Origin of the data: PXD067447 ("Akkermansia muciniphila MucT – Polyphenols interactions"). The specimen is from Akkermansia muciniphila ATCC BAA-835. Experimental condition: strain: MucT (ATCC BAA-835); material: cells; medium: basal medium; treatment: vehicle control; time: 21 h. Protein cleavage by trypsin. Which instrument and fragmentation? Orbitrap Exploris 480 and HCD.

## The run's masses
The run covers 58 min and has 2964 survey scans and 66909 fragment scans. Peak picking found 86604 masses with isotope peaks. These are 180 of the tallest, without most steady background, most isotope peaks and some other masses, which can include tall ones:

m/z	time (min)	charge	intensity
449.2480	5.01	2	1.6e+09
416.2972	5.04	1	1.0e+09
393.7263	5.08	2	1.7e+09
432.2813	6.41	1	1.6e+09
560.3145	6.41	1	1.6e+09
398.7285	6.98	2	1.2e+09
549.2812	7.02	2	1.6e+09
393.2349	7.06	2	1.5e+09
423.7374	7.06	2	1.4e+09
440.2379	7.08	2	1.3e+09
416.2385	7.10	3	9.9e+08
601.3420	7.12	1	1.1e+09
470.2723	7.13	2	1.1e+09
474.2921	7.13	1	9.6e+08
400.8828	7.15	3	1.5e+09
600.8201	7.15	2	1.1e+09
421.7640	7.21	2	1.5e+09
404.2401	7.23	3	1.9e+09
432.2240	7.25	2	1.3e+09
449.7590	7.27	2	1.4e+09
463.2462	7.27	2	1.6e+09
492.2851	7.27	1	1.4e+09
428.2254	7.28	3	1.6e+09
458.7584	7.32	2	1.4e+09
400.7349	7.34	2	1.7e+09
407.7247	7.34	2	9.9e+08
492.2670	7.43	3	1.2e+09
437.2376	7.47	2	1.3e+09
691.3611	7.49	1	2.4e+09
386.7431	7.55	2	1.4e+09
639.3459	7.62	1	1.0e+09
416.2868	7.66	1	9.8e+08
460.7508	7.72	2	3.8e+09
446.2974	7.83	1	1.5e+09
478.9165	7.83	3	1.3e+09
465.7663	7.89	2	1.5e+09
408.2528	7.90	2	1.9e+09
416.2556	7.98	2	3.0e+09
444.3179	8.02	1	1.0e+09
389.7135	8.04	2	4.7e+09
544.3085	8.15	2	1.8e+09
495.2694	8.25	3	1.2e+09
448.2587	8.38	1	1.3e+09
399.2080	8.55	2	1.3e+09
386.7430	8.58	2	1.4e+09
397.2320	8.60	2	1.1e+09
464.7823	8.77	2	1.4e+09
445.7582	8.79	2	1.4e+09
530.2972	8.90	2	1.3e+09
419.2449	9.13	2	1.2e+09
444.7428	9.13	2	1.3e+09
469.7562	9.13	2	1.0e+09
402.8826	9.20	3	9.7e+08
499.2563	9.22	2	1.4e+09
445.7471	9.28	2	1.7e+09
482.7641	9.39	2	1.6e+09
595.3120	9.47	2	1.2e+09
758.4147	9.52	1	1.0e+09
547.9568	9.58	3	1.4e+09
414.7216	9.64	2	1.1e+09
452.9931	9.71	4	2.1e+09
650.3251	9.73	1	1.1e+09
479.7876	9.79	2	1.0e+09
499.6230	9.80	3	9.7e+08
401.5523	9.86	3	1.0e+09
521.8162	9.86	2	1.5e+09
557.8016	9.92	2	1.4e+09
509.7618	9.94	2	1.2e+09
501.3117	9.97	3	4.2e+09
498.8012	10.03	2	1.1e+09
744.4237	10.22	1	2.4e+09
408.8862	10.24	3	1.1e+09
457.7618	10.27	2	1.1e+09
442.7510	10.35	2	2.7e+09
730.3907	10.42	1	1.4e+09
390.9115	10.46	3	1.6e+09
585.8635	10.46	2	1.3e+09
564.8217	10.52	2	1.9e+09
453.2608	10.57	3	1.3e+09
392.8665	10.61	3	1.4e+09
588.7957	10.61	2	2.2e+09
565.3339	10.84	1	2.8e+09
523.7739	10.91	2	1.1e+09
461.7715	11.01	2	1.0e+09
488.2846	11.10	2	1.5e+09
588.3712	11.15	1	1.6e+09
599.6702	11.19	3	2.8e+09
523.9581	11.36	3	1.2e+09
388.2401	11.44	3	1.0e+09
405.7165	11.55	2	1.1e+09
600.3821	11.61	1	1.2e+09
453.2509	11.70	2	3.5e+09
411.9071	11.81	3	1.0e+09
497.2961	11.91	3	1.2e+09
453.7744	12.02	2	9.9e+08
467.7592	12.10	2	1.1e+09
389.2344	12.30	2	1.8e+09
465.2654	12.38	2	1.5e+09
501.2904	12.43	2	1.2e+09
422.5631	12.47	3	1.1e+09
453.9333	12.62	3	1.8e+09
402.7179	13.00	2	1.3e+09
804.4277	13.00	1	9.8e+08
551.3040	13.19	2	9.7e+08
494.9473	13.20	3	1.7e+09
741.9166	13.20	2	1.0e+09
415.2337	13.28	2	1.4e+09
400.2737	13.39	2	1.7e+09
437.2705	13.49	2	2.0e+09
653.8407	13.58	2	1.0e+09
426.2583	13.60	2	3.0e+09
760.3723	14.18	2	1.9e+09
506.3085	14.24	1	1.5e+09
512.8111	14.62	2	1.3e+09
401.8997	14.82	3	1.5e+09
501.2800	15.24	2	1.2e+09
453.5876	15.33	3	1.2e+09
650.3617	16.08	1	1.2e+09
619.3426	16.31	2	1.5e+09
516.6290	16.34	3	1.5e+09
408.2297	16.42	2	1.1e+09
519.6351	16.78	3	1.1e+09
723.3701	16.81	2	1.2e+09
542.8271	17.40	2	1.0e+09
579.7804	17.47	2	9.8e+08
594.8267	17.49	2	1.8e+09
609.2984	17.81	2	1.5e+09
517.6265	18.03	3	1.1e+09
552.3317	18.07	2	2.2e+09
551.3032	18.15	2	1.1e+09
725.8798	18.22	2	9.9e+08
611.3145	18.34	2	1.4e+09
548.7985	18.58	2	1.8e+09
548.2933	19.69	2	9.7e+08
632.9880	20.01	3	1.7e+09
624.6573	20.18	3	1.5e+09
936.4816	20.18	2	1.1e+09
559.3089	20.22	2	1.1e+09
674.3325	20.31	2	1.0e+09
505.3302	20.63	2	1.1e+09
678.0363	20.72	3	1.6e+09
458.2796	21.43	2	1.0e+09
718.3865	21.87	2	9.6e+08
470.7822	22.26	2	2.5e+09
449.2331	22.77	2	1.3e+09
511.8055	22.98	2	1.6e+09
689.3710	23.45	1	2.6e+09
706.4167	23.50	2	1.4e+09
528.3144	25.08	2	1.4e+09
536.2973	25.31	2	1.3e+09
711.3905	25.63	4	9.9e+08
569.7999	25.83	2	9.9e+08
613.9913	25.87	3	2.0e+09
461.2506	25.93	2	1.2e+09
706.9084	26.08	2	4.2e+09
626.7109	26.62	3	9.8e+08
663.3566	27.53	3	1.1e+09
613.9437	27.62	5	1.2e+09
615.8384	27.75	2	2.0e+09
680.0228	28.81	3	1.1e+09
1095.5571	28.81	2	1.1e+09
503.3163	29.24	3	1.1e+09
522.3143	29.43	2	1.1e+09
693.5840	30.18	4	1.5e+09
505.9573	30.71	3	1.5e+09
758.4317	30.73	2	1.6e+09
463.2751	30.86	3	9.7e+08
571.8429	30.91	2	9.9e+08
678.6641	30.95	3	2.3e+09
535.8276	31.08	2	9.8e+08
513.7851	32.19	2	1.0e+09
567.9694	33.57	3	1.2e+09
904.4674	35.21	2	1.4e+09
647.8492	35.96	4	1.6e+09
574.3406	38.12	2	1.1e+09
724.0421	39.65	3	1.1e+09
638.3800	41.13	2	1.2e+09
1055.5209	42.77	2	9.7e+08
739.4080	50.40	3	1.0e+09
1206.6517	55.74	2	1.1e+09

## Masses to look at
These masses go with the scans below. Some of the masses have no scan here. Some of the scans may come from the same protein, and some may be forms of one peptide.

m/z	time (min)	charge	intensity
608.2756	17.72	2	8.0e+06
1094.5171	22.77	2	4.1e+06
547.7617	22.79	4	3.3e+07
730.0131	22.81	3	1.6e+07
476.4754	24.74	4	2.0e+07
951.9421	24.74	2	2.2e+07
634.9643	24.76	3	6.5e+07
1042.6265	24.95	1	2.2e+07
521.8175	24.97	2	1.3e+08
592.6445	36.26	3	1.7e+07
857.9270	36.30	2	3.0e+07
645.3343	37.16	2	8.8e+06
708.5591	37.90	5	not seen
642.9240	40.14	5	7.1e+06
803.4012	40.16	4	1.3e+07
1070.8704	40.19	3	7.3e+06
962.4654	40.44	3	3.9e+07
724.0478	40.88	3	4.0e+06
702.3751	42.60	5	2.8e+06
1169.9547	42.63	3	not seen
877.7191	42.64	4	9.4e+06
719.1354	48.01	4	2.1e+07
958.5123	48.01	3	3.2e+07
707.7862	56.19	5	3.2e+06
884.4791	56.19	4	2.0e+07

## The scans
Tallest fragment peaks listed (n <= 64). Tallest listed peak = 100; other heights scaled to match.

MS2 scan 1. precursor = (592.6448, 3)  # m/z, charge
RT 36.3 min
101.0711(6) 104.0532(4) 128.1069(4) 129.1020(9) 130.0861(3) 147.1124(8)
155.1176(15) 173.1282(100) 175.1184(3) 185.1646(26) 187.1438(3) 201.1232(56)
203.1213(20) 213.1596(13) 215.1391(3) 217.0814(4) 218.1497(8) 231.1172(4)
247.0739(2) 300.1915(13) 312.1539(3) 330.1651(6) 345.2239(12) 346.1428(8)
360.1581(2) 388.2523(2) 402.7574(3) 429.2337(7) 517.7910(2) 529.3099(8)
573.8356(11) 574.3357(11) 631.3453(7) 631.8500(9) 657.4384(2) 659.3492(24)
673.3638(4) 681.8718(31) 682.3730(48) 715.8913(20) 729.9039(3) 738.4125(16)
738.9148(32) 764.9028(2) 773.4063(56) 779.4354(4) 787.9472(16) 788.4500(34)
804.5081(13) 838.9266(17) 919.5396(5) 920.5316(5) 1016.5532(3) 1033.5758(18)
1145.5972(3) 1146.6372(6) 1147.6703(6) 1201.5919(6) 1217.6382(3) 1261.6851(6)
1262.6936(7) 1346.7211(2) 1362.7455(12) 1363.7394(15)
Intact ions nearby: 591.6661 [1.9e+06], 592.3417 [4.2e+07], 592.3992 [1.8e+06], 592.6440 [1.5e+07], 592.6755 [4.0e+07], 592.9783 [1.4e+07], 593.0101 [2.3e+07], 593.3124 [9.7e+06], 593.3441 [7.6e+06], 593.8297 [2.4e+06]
Assignments: {"y1 +R": 175.1184, "y3 +GL": 345.2239, "y10^2+": 529.3099, "y12^2+ +ME": 659.3492, "y13^2+ +L": 715.8913, "y14^2+ +D": 773.4063, "y15^2+ +M": 838.9266, "b2 +VM": 231.1172, "b3 +D": 346.1428, "a2": 203.1213, "internal MDL": 360.1581, "imm M": 104.0532}
First choice: VMDLMESGALRLDGLR (0.90)
Source protein: RNA helicase (Amuc_0452, B2UNH8)
Another precursor seems to contribute: TVVITDINDFRLGLAK/3 at m/z 592.34, with y1 147.1124, b2 201.1232, y2 218.1497, b3 300.1915, y4 388.2523, y6 657.4384, y7 804.5081, y8 919.5396, y9 1033.5758, y11 1261.6851, y12 1362.7455

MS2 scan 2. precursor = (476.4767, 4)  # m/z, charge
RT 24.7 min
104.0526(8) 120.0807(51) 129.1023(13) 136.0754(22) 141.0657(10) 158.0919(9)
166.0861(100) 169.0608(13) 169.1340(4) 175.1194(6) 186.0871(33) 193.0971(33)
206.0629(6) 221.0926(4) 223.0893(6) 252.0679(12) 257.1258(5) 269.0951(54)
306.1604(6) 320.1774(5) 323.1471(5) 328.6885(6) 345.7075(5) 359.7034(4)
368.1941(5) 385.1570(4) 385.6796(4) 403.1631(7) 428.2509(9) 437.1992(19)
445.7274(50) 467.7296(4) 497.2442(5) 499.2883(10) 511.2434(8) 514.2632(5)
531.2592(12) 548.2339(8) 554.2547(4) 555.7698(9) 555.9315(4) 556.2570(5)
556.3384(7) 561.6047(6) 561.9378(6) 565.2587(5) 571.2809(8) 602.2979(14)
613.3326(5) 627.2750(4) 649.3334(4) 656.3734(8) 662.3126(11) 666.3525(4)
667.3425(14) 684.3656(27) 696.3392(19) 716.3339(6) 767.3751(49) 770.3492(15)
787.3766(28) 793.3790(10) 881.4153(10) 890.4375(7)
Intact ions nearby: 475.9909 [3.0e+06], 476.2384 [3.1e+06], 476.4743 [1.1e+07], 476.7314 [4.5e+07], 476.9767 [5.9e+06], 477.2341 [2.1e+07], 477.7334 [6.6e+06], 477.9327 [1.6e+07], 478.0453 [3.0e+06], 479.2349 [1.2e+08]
Assignments: {"y1 +R": 175.1194, "y2 +M": 306.1604, "y3 +M": 437.1992, "y4 +Q": 565.2587, "y5 +P": 662.3126, "y13^2+": 793.3790, "y14^3+ +P": 561.6047, "b2 +GY": 221.0926, "b10^2+": 555.7698, "y1-NH3": 158.0919, "y4-NH3": 548.2339, "y5-NH3^2+": 323.1471, "a2": 193.0971, "imm M": 104.0526, "imm Y": 136.0754, "y14^3+ isotope": 561.9378}
First choice: GYPVDRLHGDMPQMMR (0.99)
Source protein: RNA helicase (Amuc_0452, B2UNH8)
Another precursor seems to contribute: ANAKEGLCF/2 at m/z 476.73, with y1 166.0861, b2 186.0871, b3 257.1258, y2 269.0951, b5 514.2632, b6 571.2809, b7 684.3656, y6 696.3392, y7 767.3751, b8 787.3766, y8 881.4153

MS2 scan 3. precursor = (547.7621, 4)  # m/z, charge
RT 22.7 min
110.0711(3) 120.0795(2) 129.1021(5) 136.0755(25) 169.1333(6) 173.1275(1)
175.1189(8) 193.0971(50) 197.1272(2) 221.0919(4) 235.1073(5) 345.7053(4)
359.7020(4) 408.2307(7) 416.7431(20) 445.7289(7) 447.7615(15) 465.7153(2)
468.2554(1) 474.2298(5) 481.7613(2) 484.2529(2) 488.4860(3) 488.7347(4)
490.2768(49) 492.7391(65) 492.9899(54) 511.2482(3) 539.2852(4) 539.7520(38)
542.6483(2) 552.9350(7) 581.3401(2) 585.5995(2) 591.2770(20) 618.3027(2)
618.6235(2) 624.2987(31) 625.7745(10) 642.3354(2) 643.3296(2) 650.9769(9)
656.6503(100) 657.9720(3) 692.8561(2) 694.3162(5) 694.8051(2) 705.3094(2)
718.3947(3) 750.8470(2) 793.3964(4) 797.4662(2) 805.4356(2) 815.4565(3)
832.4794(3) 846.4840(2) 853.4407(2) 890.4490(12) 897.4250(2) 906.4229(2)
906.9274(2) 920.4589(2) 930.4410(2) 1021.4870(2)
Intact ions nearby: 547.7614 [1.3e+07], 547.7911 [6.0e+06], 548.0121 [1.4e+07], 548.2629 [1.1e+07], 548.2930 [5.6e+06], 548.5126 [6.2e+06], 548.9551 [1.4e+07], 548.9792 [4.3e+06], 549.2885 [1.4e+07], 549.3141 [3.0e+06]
Relative to scan 2, the neutral mass is about 285.14 Da heavier. Shared peaks include scan 2's b2 and y1. Shifted by that mass, divided by the ion's charge: scan 2's y14^3+ to 656.6503 (y16^3+ here).
Assignments: {"y1 +R": 175.1189, "y7^2+": 474.2298, "y8^2+ +M": 539.7520, "y10^2+ +GD": 625.7745, "y12^2+ +LH": 750.8470, "y13^3+ +R": 552.9350, "y14^3+ +D": 591.2770, "y15^3+ +V": 624.2987, "y16^3+ +P": 656.6503, "y16^4+": 492.7391, "b2 +GY": 221.0919, "y7-NH3^2+": 465.7153, "a2": 193.0971, "internal PV-CO": 169.1333, "internal PV": 197.1272, "internal PVDR": 468.2554, "internal PVDRL": 581.3401, "internal PVDRLH": 718.3947, "imm H": 110.0711, "imm Y": 136.0755, "y16^4+ isotope": 492.9899}
First choice: GYPVDRLHGDMPQMMRER (0.99)
Source protein: RNA helicase (Amuc_0452, B2UNH8)

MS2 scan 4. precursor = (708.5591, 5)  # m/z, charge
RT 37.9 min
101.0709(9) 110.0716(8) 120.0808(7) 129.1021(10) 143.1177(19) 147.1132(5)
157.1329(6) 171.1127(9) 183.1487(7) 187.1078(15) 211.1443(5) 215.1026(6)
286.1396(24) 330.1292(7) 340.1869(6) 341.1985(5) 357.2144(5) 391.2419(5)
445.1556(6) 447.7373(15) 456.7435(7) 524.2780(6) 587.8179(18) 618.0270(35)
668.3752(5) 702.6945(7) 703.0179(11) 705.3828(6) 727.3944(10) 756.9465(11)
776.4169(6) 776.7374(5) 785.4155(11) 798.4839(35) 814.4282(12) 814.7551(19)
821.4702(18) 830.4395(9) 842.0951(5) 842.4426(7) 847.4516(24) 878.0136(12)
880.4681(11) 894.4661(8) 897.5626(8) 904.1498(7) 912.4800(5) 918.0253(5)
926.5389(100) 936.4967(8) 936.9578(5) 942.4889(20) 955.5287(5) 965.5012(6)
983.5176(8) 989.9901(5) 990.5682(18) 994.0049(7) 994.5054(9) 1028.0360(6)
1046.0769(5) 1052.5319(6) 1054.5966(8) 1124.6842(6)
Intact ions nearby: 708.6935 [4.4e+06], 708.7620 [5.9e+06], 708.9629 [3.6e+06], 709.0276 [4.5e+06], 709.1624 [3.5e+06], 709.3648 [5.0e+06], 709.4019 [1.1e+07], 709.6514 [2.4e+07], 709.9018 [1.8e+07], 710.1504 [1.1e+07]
Assignments: {"y13^2+": 785.4155, "y18^3+": 727.3944, "y19^3+ +F": 776.4169, "y20^3+ +N": 814.4282, "y21^3+ +V": 847.4516, "y22^3+ +V": 880.4681, "y23^3+ +A": 904.1498, "y24^3+ +D": 942.4889, "b2 +GL": 171.1127, "b3 +D": 286.1396, "y15-NH3^2+": 912.4800, "a2": 143.1177, "internal DVD": 330.1292, "internal ELP": 340.1869, "internal DVDD": 445.1556, "imm H": 110.0716, "imm F": 120.0808}
First choice: GLDVDDVDAVVNFELPRDPEDYVHRIGRTAR (0.90)
Source protein: RNA helicase (Amuc_0452, B2UNH8)
Another precursor seems to contribute: ESVKSPVQGAPLEFQLNLVPVRDALK/4 at m/z 709.40, with y1 147.1132, y7 798.4839, y8 897.5626, b10 983.5176, y10 1124.6842

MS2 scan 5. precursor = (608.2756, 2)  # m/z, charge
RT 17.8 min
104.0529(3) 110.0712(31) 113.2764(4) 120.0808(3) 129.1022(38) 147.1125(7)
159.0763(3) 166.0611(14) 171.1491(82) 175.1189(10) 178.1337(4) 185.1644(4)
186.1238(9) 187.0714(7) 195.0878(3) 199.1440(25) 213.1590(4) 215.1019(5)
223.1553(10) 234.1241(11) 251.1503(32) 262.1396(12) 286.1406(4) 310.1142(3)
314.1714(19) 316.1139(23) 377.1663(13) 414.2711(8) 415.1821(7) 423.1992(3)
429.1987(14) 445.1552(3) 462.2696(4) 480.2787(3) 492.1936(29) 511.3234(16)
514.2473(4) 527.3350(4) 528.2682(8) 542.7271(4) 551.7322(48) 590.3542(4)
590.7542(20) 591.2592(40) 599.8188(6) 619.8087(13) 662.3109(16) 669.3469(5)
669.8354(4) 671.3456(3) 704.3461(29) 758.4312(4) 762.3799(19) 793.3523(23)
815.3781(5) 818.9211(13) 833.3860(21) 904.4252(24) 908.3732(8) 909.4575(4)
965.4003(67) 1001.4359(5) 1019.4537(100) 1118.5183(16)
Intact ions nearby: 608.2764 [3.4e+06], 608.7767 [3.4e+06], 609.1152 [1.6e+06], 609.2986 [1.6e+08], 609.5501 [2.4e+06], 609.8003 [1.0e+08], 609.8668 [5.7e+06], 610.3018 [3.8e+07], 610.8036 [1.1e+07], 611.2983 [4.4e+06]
Assignments: {"y1 +R": 175.1189, "y5": 662.3109, "y6 +M": 793.3523, "y7 +D": 908.3732, "y8 +G": 965.4003, "y9^2+ +H": 551.7322, "b2 +LH": 251.1503, "b4 +GD": 423.1992, "y9-H2O^2+": 542.7271, "a2": 223.1553, "internal HGD": 310.1142, "imm M": 104.0529, "imm H": 110.0712}
First choice: LHGDMPQMMR (0.99)
Source protein: RNA helicase (Amuc_0452, B2UNH8)

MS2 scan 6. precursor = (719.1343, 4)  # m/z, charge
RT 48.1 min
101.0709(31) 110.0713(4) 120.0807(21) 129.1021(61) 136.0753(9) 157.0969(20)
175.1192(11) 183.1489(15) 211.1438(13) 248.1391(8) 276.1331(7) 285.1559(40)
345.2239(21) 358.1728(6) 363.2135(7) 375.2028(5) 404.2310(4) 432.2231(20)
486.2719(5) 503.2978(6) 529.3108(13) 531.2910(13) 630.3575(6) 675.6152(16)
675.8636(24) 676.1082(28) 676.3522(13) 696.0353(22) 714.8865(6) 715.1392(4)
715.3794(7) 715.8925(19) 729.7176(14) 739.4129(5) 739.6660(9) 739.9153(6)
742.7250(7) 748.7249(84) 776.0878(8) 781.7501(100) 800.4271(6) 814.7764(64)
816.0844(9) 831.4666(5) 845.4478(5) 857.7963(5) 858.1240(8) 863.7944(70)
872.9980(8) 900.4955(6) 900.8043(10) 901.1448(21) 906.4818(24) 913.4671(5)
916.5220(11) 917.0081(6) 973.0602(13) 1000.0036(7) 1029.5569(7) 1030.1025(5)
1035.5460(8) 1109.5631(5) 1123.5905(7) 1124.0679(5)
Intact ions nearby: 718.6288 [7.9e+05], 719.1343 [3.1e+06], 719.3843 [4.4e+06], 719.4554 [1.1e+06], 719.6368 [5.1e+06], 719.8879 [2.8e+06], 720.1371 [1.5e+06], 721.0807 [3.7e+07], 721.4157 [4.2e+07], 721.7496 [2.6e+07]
Relative to scan 1, the neutral mass is about 1097.60 Da heavier. The peaks in common include that scan's y1, y3, y10^2+ and y13^2+.
Assignments: {"y1 +R": 175.1192, "y3 +GL": 345.2239, "y10^2+": 529.3108, "y13^2+ +LME": 715.8925, "y19^3+": 696.0353, "y20^3+ +T": 729.7176, "y21^3+ +G": 748.7249, "y22^3+ +V": 781.7501, "y23^3+ +V": 814.7764, "y24^3+ +F": 863.7944, "y25^3+ +Q": 906.4818, "b2 +GV": 157.0969, "b3 +Q": 285.1559, "b4 +F": 432.2231, "b5 +V": 531.2910, "b6 +V": 630.3575, "a2": 129.1021, "a4": 404.2310, "a5": 503.2978, "precursor-NH3^4+": 714.8865, "internal QF-CO": 248.1391, "internal QF": 276.1331, "internal VQF": 375.2028, "imm Q": 101.0709, "imm F": 120.0807, "precursor-NH3^4+ isotope": 715.1392}
First choice: GVQFVVGTPGRVMDLMESGALRLDGLR (0.90)
Source protein: RNA helicase (Amuc_0452, B2UNH8)

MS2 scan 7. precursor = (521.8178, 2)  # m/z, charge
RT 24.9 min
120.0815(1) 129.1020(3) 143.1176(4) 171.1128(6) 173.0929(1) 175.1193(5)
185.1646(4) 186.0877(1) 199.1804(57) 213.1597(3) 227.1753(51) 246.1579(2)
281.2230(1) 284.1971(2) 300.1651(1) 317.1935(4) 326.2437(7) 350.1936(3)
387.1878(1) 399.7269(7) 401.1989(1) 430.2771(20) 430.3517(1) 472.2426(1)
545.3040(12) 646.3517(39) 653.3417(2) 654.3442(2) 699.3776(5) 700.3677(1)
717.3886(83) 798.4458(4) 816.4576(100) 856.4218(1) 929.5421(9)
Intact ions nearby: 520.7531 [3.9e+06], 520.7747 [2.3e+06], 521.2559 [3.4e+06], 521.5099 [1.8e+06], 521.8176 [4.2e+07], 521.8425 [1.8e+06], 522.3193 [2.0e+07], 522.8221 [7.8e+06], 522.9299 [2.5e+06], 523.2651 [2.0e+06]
Assignments: {"y1 +R": 175.1193, "y2 +A": 246.1579, "y3 +A": 317.1935, "y4 +I": 430.2771, "y5 +D": 545.3040, "y6 +T": 646.3517, "y7 +A": 717.3886, "y8 +V": 816.4576, "y9 +L": 929.5421, "b2 +LL": 227.1753, "b3 +V": 326.2437, "y3-NH3": 300.1651, "y7-H2O": 699.3776, "y7-NH3": 700.3677, "y7-H2O^2+": 350.1936, "y8-H2O": 798.4458, "y8-H2O^2+": 399.7269, "a2": 199.1804, "internal VA-CO": 143.1176, "internal VA": 171.1128, "internal AT": 173.0929, "internal LV-CO": 185.1646, "internal LV": 213.1597, "internal LVA": 284.1971, "internal VATD": 387.1878}
First choice: LLVATDIAAR (0.98)
Source protein: RNA helicase (Amuc_0452, B2UNH8)

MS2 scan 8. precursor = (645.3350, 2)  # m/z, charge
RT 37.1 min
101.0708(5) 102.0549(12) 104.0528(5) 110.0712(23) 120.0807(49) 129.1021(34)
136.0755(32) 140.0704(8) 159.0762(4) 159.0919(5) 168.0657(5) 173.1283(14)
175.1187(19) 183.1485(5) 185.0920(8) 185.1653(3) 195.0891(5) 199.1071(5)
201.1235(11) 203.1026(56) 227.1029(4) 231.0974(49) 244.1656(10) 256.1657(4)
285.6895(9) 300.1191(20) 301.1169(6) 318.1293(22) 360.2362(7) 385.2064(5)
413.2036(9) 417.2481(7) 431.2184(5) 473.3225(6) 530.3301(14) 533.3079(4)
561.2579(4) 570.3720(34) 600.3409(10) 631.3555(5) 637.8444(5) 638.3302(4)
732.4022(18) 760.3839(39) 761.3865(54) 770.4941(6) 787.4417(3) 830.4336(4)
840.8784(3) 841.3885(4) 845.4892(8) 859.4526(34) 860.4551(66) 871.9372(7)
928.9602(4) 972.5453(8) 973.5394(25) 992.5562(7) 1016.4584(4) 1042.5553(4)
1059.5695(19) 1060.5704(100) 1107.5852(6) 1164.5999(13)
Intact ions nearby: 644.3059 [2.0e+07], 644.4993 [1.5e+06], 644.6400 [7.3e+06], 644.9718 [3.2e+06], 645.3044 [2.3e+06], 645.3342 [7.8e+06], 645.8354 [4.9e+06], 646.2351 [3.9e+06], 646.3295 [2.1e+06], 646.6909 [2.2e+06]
Assignments: {"y1 +R": 175.1187, "y3 +LE": 417.2481, "y4 +I": 530.3301, "y6 +DD": 760.3839, "y7 +V": 859.4526, "y8 +L": 972.5453, "y9 +S": 1059.5695, "b2 +TE": 231.0974, "b3 +S": 318.1293, "b4 +L": 431.2184, "b3-H2O": 300.1191, "b4-H2O": 413.2036, "a2": 203.1026, "imm E": 102.0549}
First choice: TESLVDDILER (0.99)
Source protein: RNA helicase (Amuc_0452, B2UNH8)

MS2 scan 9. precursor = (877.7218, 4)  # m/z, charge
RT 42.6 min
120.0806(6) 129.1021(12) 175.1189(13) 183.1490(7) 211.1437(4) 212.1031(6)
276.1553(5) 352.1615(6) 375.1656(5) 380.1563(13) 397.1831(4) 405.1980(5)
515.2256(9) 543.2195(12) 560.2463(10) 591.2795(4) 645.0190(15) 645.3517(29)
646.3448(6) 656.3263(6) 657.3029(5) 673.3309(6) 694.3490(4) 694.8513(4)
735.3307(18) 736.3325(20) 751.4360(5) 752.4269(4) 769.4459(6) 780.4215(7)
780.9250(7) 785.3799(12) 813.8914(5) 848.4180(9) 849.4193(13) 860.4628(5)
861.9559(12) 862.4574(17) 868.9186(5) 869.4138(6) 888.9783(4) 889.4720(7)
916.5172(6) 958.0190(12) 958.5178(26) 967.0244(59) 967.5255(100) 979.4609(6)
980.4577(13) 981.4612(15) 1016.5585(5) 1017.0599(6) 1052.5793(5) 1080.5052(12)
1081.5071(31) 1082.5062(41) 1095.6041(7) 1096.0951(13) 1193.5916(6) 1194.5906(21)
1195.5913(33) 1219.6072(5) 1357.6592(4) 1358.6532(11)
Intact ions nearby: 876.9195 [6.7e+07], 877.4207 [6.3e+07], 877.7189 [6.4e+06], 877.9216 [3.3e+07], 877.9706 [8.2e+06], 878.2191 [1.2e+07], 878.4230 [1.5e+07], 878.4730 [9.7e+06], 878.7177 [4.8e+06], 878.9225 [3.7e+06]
Assignments: {"y1 +R": 175.1189, "y14^2+": 780.4215, "y15^2+ +Y": 861.9559, "y17^2+ +PI": 967.0244, "y17^3+": 645.0190, "y18^2+ +V": 1016.5585, "b7": 769.4459, "b8 +F": 916.5172, "b11 +MDG": 1219.6072, "y17-H2O^2+": 958.0190, "y17-NH3^2+": 958.5178, "b7-H2O": 751.4360, "b13-H2O^2+": 694.3490, "imm F": 120.0806, "y17^3+ isotope": 645.3517, "b13-H2O^2+ isotope": 694.8513, "y14^2+ isotope": 780.9250, "y15^2+ isotope": 862.4574, "y17^2+ isotope": 967.5255, "y18^2+ isotope": 1017.0599}
First choice: EVDKLALFMDGVSAVPIYGGSSFRPQLDALRR (0.90)
Source protein: RNA helicase (Amuc_0452, B2UNH8)
Another precursor seems to contribute: AGGPNYLTMLGSWEEK/2 at m/z 876.92, with y2 276.1553, b5 397.1831, y3 405.1980, b6 560.2463, y4 591.2795, b7 673.3309, y6 735.3307, y7 848.4180, y8 979.4609, y9 1080.5052, y10 1193.5916

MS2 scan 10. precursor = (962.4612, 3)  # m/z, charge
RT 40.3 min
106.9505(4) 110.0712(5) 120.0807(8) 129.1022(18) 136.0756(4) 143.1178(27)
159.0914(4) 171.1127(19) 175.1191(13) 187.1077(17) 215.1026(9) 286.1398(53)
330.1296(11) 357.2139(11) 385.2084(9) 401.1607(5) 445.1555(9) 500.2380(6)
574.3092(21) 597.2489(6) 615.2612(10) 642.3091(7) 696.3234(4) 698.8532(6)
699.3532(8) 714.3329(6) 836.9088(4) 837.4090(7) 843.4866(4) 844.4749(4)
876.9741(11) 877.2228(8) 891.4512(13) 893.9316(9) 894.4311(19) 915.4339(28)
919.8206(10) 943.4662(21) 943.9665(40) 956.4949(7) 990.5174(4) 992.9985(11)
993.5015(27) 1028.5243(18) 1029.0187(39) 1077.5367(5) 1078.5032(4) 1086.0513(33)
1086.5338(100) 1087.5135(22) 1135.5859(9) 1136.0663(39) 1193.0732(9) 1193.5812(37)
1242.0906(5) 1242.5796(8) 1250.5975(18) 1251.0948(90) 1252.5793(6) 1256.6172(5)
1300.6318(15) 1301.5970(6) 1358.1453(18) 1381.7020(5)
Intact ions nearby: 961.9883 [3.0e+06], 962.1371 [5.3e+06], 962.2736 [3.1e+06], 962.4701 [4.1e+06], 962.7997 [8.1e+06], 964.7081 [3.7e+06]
Assignments: {"y1 +R": 175.1191, "y4 +YVH": 574.3092, "y7 +PED": 915.4339, "y10^2+ +PRD": 642.3091, "y11^2+ +L": 698.8532, "y13^2+ +FE": 836.9088, "y14^2+ +N(deam)": 894.4311, "y15^2+ +V": 943.9665, "y16^2+ +V": 993.5015, "y17^2+ +A": 1029.0187, "y18^2+ +D": 1086.5338, "y19^2+ +V": 1136.0663, "y20^2+ +D": 1193.5812, "y21^2+ +D": 1251.0948, "y22^2+ +V": 1300.6318, "y23^2+ +D": 1358.1453, "b2 +GL": 171.1127, "b3 +D": 286.1398, "b4 +V": 385.2084, "b5 +D": 500.2380, "b6 +D": 615.2612, "b7 +V": 714.3329, "y18-H2O^2+": 1077.5367, "y21-H2O^2+": 1242.0906, "y21-NH3^2+": 1242.5796, "b6-H2O": 597.2489, "b7-H2O": 696.3234, "a2": 143.1178, "a4": 357.2139, "internal DV-CO": 187.1077, "internal DV": 215.1026, "internal DVD": 330.1296, "internal DVDD": 445.1555, "imm H": 110.0712, "imm F": 120.0807, "imm Y": 136.0756, "y11^2+ isotope": 699.3532, "y13^2+ isotope": 837.4090}
First choice: GLDVDDVDAVVN(deam)FELPRDPEDYVHR (0.80)
Source protein: RNA helicase (Amuc_0452, B2UNH8), if the peptide is right

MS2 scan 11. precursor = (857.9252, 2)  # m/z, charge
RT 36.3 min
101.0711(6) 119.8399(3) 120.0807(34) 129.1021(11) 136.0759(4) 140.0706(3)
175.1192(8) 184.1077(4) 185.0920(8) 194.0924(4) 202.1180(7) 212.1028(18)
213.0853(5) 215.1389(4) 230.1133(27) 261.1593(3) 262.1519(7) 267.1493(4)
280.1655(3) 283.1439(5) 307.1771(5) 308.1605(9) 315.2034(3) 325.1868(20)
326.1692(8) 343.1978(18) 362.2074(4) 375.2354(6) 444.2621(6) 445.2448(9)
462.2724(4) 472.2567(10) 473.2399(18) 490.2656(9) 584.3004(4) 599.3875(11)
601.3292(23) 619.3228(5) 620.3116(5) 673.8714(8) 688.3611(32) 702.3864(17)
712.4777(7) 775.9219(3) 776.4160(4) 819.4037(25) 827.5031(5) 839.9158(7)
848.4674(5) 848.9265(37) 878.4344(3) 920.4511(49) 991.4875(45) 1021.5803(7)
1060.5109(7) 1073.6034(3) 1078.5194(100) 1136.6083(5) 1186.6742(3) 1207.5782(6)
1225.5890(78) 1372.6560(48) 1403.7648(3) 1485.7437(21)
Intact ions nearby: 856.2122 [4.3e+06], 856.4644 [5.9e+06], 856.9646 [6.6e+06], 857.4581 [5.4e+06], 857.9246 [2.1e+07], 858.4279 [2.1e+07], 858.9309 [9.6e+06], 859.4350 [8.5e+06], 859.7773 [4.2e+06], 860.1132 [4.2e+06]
Assignments: {"y1 +R": 175.1192, "y2 +S": 262.1519, "y3 +I": 375.2354, "y5 +PE": 601.3292, "y6 +S": 688.3611, "y7 +M": 819.4037, "y8 +T": 920.4511, "y9 +A": 991.4875, "y10 +S": 1078.5194, "y11 +F": 1225.5890, "y12 +F": 1372.6560, "y13 +L": 1485.7437, "b2 +QT": 230.1133, "b3 +L": 343.1978, "b4 +F": 490.2656, "y5-NH3": 584.3004, "y10-H2O": 1060.5109, "y11-H2O": 1207.5782, "b2-H2O": 212.1028, "b2-NH3": 213.0853, "b3-H2O": 325.1868, "b3-NH3": 326.1692, "b4-H2O": 472.2567, "b4-NH3": 473.2399, "b5-H2O": 619.3228, "b5-NH3": 620.3116, "b8-H2O": 878.4344, "a1": 101.0711, "a2": 202.1180, "a3": 315.2034, "a4": 462.2724, "precursor-H2O^2+": 848.9265, "internal SP": 185.0920, "internal TL": 215.1389, "internal LF": 261.1593, "internal TLF": 362.2074, "imm F": 120.0807}
First choice: QTLFFSATMSPEISR (0.99)
Source protein: RNA helicase (Amuc_0452, B2UNH8)

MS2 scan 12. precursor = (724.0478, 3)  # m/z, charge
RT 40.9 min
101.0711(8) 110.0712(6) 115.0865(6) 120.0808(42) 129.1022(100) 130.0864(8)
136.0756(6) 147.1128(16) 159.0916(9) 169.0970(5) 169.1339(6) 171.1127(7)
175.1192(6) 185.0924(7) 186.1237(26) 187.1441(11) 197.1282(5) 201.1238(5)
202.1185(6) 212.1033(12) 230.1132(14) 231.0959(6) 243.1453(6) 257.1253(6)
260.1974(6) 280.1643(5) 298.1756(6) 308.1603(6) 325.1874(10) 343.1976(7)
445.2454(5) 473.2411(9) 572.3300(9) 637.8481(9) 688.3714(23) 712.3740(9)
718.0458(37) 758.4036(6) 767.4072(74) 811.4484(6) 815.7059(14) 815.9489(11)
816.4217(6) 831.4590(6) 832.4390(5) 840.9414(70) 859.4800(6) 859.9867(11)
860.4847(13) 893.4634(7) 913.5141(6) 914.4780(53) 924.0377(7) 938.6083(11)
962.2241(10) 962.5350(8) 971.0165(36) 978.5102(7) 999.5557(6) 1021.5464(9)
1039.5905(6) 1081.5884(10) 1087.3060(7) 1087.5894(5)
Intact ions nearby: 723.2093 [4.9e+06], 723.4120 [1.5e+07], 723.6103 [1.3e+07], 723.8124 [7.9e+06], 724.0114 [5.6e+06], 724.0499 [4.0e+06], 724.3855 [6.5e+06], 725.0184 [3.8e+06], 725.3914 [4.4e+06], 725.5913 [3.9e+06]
Compared with scan 11, the neutral mass is about 455.29 Da heavier. The peaks in common include that scan's b2, b3 and y1.
Assignments: {"y1 +R": 175.1192, "y10^2+": 572.3300, "y11^2+ +M": 637.8481, "y12^2+ +T": 688.3714, "y14^2+ +SA": 767.4072, "y15^2+ +F": 840.9414, "y16^2+ +F": 914.4780, "y17^2+ +L": 971.0165, "y18^2+ +T": 1021.5464, "b2 +QT": 230.1132, "b3 +L": 343.1976, "y9-NH3": 1039.5905, "y14-H2O^2+": 758.4036, "b2-H2O": 212.1033, "b3-H2O": 325.1874, "b4-NH3": 473.2411, "a1": 101.0711, "a2": 202.1185, "precursor-H2O^3+": 718.0458, "internal SP": 185.0924, "internal IS": 201.1238, "imm F": 120.0808}
First choice: QTLFFSATMSPEISRLVSR (0.99)
Source protein: RNA helicase (Amuc_0452, B2UNH8)

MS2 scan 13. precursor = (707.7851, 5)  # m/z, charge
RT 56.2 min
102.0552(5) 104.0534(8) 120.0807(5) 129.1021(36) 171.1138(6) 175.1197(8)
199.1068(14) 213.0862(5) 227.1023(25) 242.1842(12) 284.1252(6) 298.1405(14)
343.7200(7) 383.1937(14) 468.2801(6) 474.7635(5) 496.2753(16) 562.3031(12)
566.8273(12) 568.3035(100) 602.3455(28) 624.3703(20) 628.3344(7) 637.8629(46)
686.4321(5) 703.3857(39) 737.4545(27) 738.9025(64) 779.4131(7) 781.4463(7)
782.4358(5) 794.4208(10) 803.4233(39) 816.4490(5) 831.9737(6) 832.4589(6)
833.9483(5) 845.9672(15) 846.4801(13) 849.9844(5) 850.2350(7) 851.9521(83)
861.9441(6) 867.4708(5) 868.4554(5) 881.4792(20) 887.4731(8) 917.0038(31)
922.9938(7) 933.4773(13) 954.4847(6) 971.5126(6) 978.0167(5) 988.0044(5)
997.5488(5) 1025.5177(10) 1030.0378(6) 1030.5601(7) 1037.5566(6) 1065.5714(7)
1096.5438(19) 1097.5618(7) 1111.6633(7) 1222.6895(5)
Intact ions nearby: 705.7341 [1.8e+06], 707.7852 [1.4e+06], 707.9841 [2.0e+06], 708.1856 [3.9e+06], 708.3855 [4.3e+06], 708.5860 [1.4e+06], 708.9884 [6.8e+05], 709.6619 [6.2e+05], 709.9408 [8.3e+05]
Assignments: {"y1 +R": 175.1197, "y5": 686.4321, "y5^2+": 343.7200, "y7^2+ +FD": 474.7635, "y9^2+ +AL": 566.8273, "y10^2+ +A": 602.3455, "y11^2+ +A": 637.8629, "y12^2+ +M": 703.3857, "y13^2+ +A": 738.9025, "y14^2+ +E": 803.4233, "y15^2+ +P": 851.9521, "y15^3+": 568.3035, "y16^2+ +A": 887.4731, "y17^2+ +A": 922.9938, "y25^3+": 933.4773, "b2 +LK": 242.1842, "b6": 624.3703, "b7 +L": 737.4545, "b14^2+": 781.4463, "b15^2+ +E": 845.9672, "b16^2+ +A": 881.4792, "b17^2+ +A": 917.0038, "b20^2+ +PEA": 1065.5714, "y14-H2O^2+": 794.4208, "internal AV": 171.1138, "internal PE-CO": 199.1068, "internal PD": 213.0862, "internal PE": 227.1023, "internal PDA": 284.1252, "internal APE": 298.1405, "internal PDAV": 383.1937, "internal PDAVL": 496.2753, "imm E": 102.0552, "imm M": 104.0534, "imm F": 120.0807}
First choice: LKPDAVLPEELKEVEAAPEAMAAALFDLLRER (0.99)
Source protein: RNA helicase (Amuc_0452, B2UNH8)

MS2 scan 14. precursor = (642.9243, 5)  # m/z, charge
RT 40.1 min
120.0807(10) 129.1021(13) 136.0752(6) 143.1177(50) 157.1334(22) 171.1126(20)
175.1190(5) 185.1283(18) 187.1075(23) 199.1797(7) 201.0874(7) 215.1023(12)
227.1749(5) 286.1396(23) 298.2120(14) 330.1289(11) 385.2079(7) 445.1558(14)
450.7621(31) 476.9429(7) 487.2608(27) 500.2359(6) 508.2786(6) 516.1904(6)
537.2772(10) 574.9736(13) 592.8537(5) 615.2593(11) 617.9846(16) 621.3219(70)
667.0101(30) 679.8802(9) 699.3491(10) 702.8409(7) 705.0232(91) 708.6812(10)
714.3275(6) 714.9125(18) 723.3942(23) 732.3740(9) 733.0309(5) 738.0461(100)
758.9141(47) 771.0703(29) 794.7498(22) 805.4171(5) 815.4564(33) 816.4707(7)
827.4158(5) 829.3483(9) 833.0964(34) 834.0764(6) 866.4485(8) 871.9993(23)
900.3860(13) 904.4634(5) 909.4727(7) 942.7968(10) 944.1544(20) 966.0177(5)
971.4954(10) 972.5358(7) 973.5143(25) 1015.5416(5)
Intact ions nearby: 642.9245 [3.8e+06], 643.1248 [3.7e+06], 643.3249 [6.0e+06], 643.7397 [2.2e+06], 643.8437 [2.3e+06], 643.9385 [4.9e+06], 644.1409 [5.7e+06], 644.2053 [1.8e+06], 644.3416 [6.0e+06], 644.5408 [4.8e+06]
Compared with scan 4, the neutral mass is about 328.17 Da lighter. Shared peaks include scan 4's b2 and b3. Shifted by that mass, divided by the ion's charge: scan 4's y13^2+ to 621.3219 (y10^2+ here), y19^3+ to 667.0101 (y16^3+ here), y20^3+ to 705.0232 (y17^3+ here), y21^3+ to 738.0461 (y18^3+ here), y22^3+ to 771.0703 (y19^3+ here).
Assignments: {"y1 +R": 175.1190, "y7^2+": 450.7621, "y8 +D": 1015.5416, "y8^2+": 508.2786, "y10^2+ +PE": 621.3219, "y13^2+ +PRD": 805.4171, "y13^3+": 537.2772, "y14^3+ +L": 574.9736, "y15^3+ +E": 617.9846, "y16^3+ +F": 667.0101, "y17^3+ +N": 705.0232, "y18^3+ +V": 738.0461, "y19^3+ +V": 771.0703, "y20^3+ +A": 794.7498, "y21^3+ +D": 833.0964, "y23^3+ +DV": 904.4634, "y24^3+ +D": 942.7968, "b2 +GL": 171.1126, "b3 +D": 286.1396, "b4 +V": 385.2079, "b5 +D": 500.2359, "b6 +D": 615.2593, "b7 +V": 714.3275, "b8 +D": 829.3483, "b9 +A": 900.3860, "a2": 143.1177, "internal DV-CO": 187.1075, "internal DV": 215.1023, "internal DVD": 330.1289, "internal DVDD": 445.1558, "imm F": 120.0807, "imm Y": 136.0752}
First choice: GLDVDDVDAVVNFELPRDPEDYVHRIGR (0.99)
Source protein: RNA helicase (Amuc_0452, B2UNH8)

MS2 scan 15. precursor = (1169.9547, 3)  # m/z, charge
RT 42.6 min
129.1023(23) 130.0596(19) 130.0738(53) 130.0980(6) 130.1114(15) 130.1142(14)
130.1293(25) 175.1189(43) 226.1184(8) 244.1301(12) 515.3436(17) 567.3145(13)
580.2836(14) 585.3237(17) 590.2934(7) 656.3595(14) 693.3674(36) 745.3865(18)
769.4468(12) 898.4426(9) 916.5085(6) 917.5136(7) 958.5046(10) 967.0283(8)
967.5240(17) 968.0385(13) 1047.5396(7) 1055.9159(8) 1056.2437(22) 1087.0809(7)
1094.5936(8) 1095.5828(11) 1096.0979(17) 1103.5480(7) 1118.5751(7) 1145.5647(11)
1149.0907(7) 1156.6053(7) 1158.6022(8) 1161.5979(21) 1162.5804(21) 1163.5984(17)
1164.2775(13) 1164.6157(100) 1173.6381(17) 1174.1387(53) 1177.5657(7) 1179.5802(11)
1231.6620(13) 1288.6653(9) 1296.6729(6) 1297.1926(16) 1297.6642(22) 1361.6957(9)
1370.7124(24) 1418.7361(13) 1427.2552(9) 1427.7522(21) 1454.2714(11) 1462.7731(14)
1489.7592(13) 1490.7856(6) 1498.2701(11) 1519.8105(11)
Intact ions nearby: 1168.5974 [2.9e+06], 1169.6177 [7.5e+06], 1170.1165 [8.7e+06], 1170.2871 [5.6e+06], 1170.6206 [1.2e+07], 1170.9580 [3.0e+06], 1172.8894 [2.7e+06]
The same neutral mass as scan 9, at another charge and at about the same time. The peaks in common include that scan's b7, b8, y1 and y17^2+.
Assignments: {"y1 +R": 175.1189, "y4 +ALR": 515.3436, "y17^2+": 967.0283, "y20^2+ +SAV": 1095.5828, "y22^2+ +GV": 1173.6381, "y24^2+ +MD": 1296.6729, "b5": 585.3237, "b6 +A": 656.3595, "b7 +L": 769.4468, "b8 +F": 916.5085, "b9 +M": 1047.5396, "b10 +D": 1162.5804, "y17-NH3^2+": 958.5046, "y20-NH3^2+": 1087.0809, "y22-H2O^2+": 1164.6157, "y25-NH3^2+": 1361.6957, "b5-H2O": 567.3145, "b10-NH3": 1145.5647, "precursor-NH3^3+": 1164.2775, "internal GVS-H2O": 226.1184, "internal GVS": 244.1301, "b8 isotope": 917.5136, "y17^2+ isotope": 967.5240}
First choice: EVDKLALFMDGVSAVPIYGGSSFRPQLDALRR (0.90)
Source protein: RNA helicase (Amuc_0452, B2UNH8)

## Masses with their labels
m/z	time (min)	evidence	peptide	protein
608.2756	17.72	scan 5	LHGDMPQMMR	RNA helicase (B2UNH8)
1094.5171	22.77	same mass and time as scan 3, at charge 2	GYPVDRLHGDMPQMMRER	RNA helicase (B2UNH8)
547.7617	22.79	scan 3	GYPVDRLHGDMPQMMRER	RNA helicase (B2UNH8)
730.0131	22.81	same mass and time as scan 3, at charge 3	GYPVDRLHGDMPQMMRER	RNA helicase (B2UNH8)
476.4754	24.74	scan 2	GYPVDRLHGDMPQMMR	RNA helicase (B2UNH8)
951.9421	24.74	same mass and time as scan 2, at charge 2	GYPVDRLHGDMPQMMR	RNA helicase (B2UNH8)
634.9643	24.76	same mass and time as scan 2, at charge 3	GYPVDRLHGDMPQMMR	RNA helicase (B2UNH8)
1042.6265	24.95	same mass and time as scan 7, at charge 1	LLVATDIAAR	RNA helicase (B2UNH8)
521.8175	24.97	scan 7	LLVATDIAAR	RNA helicase (B2UNH8)
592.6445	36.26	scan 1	VMDLMESGALRLDGLR	RNA helicase (B2UNH8)
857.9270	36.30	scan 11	QTLFFSATMSPEISR	RNA helicase (B2UNH8)
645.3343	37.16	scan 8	TESLVDDILER	RNA helicase (B2UNH8)
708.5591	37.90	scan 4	GLDVDDVDAVVNFELPRDPEDYVHRIGRTAR	RNA helicase (B2UNH8)
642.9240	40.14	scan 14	GLDVDDVDAVVNFELPRDPEDYVHRIGR	RNA helicase (B2UNH8)
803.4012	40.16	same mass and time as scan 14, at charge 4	GLDVDDVDAVVNFELPRDPEDYVHRIGR	RNA helicase (B2UNH8)
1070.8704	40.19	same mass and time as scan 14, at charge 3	GLDVDDVDAVVNFELPRDPEDYVHRIGR	RNA helicase (B2UNH8)
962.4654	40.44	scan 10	GLDVDDVDAVVN(deam)FELPRDPEDYVHR (uncertain)	RNA helicase (B2UNH8), if the peptide is right
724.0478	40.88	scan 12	QTLFFSATMSPEISRLVSR	RNA helicase (B2UNH8)
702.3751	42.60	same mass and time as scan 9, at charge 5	EVDKLALFMDGVSAVPIYGGSSFRPQLDALRR	RNA helicase (B2UNH8)
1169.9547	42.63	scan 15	EVDKLALFMDGVSAVPIYGGSSFRPQLDALRR	RNA helicase (B2UNH8)
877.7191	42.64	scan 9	EVDKLALFMDGVSAVPIYGGSSFRPQLDALRR	RNA helicase (B2UNH8)
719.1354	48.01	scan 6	GVQFVVGTPGRVMDLMESGALRLDGLR	RNA helicase (B2UNH8)
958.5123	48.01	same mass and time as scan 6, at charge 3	GVQFVVGTPGRVMDLMESGALRLDGLR	RNA helicase (B2UNH8)
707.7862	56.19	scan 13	LKPDAVLPEELKEVEAAPEAMAAALFDLLRER	RNA helicase (B2UNH8)
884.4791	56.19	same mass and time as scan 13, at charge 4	LKPDAVLPEELKEVEAAPEAMAAALFDLLRER	RNA helicase (B2UNH8)

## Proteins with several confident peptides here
- Scans 1, 2, 3, 4, 5, 6, 7, 8, 9, 11, 12, 13, 14 and 15: 13 peptides of RNA helicase (Amuc_0452, B2UNH8). These scans cover residues 92-150, 181-199, 268-285, 297-337 and 383-425 of its 604 residues. Scan 10 may belong here too.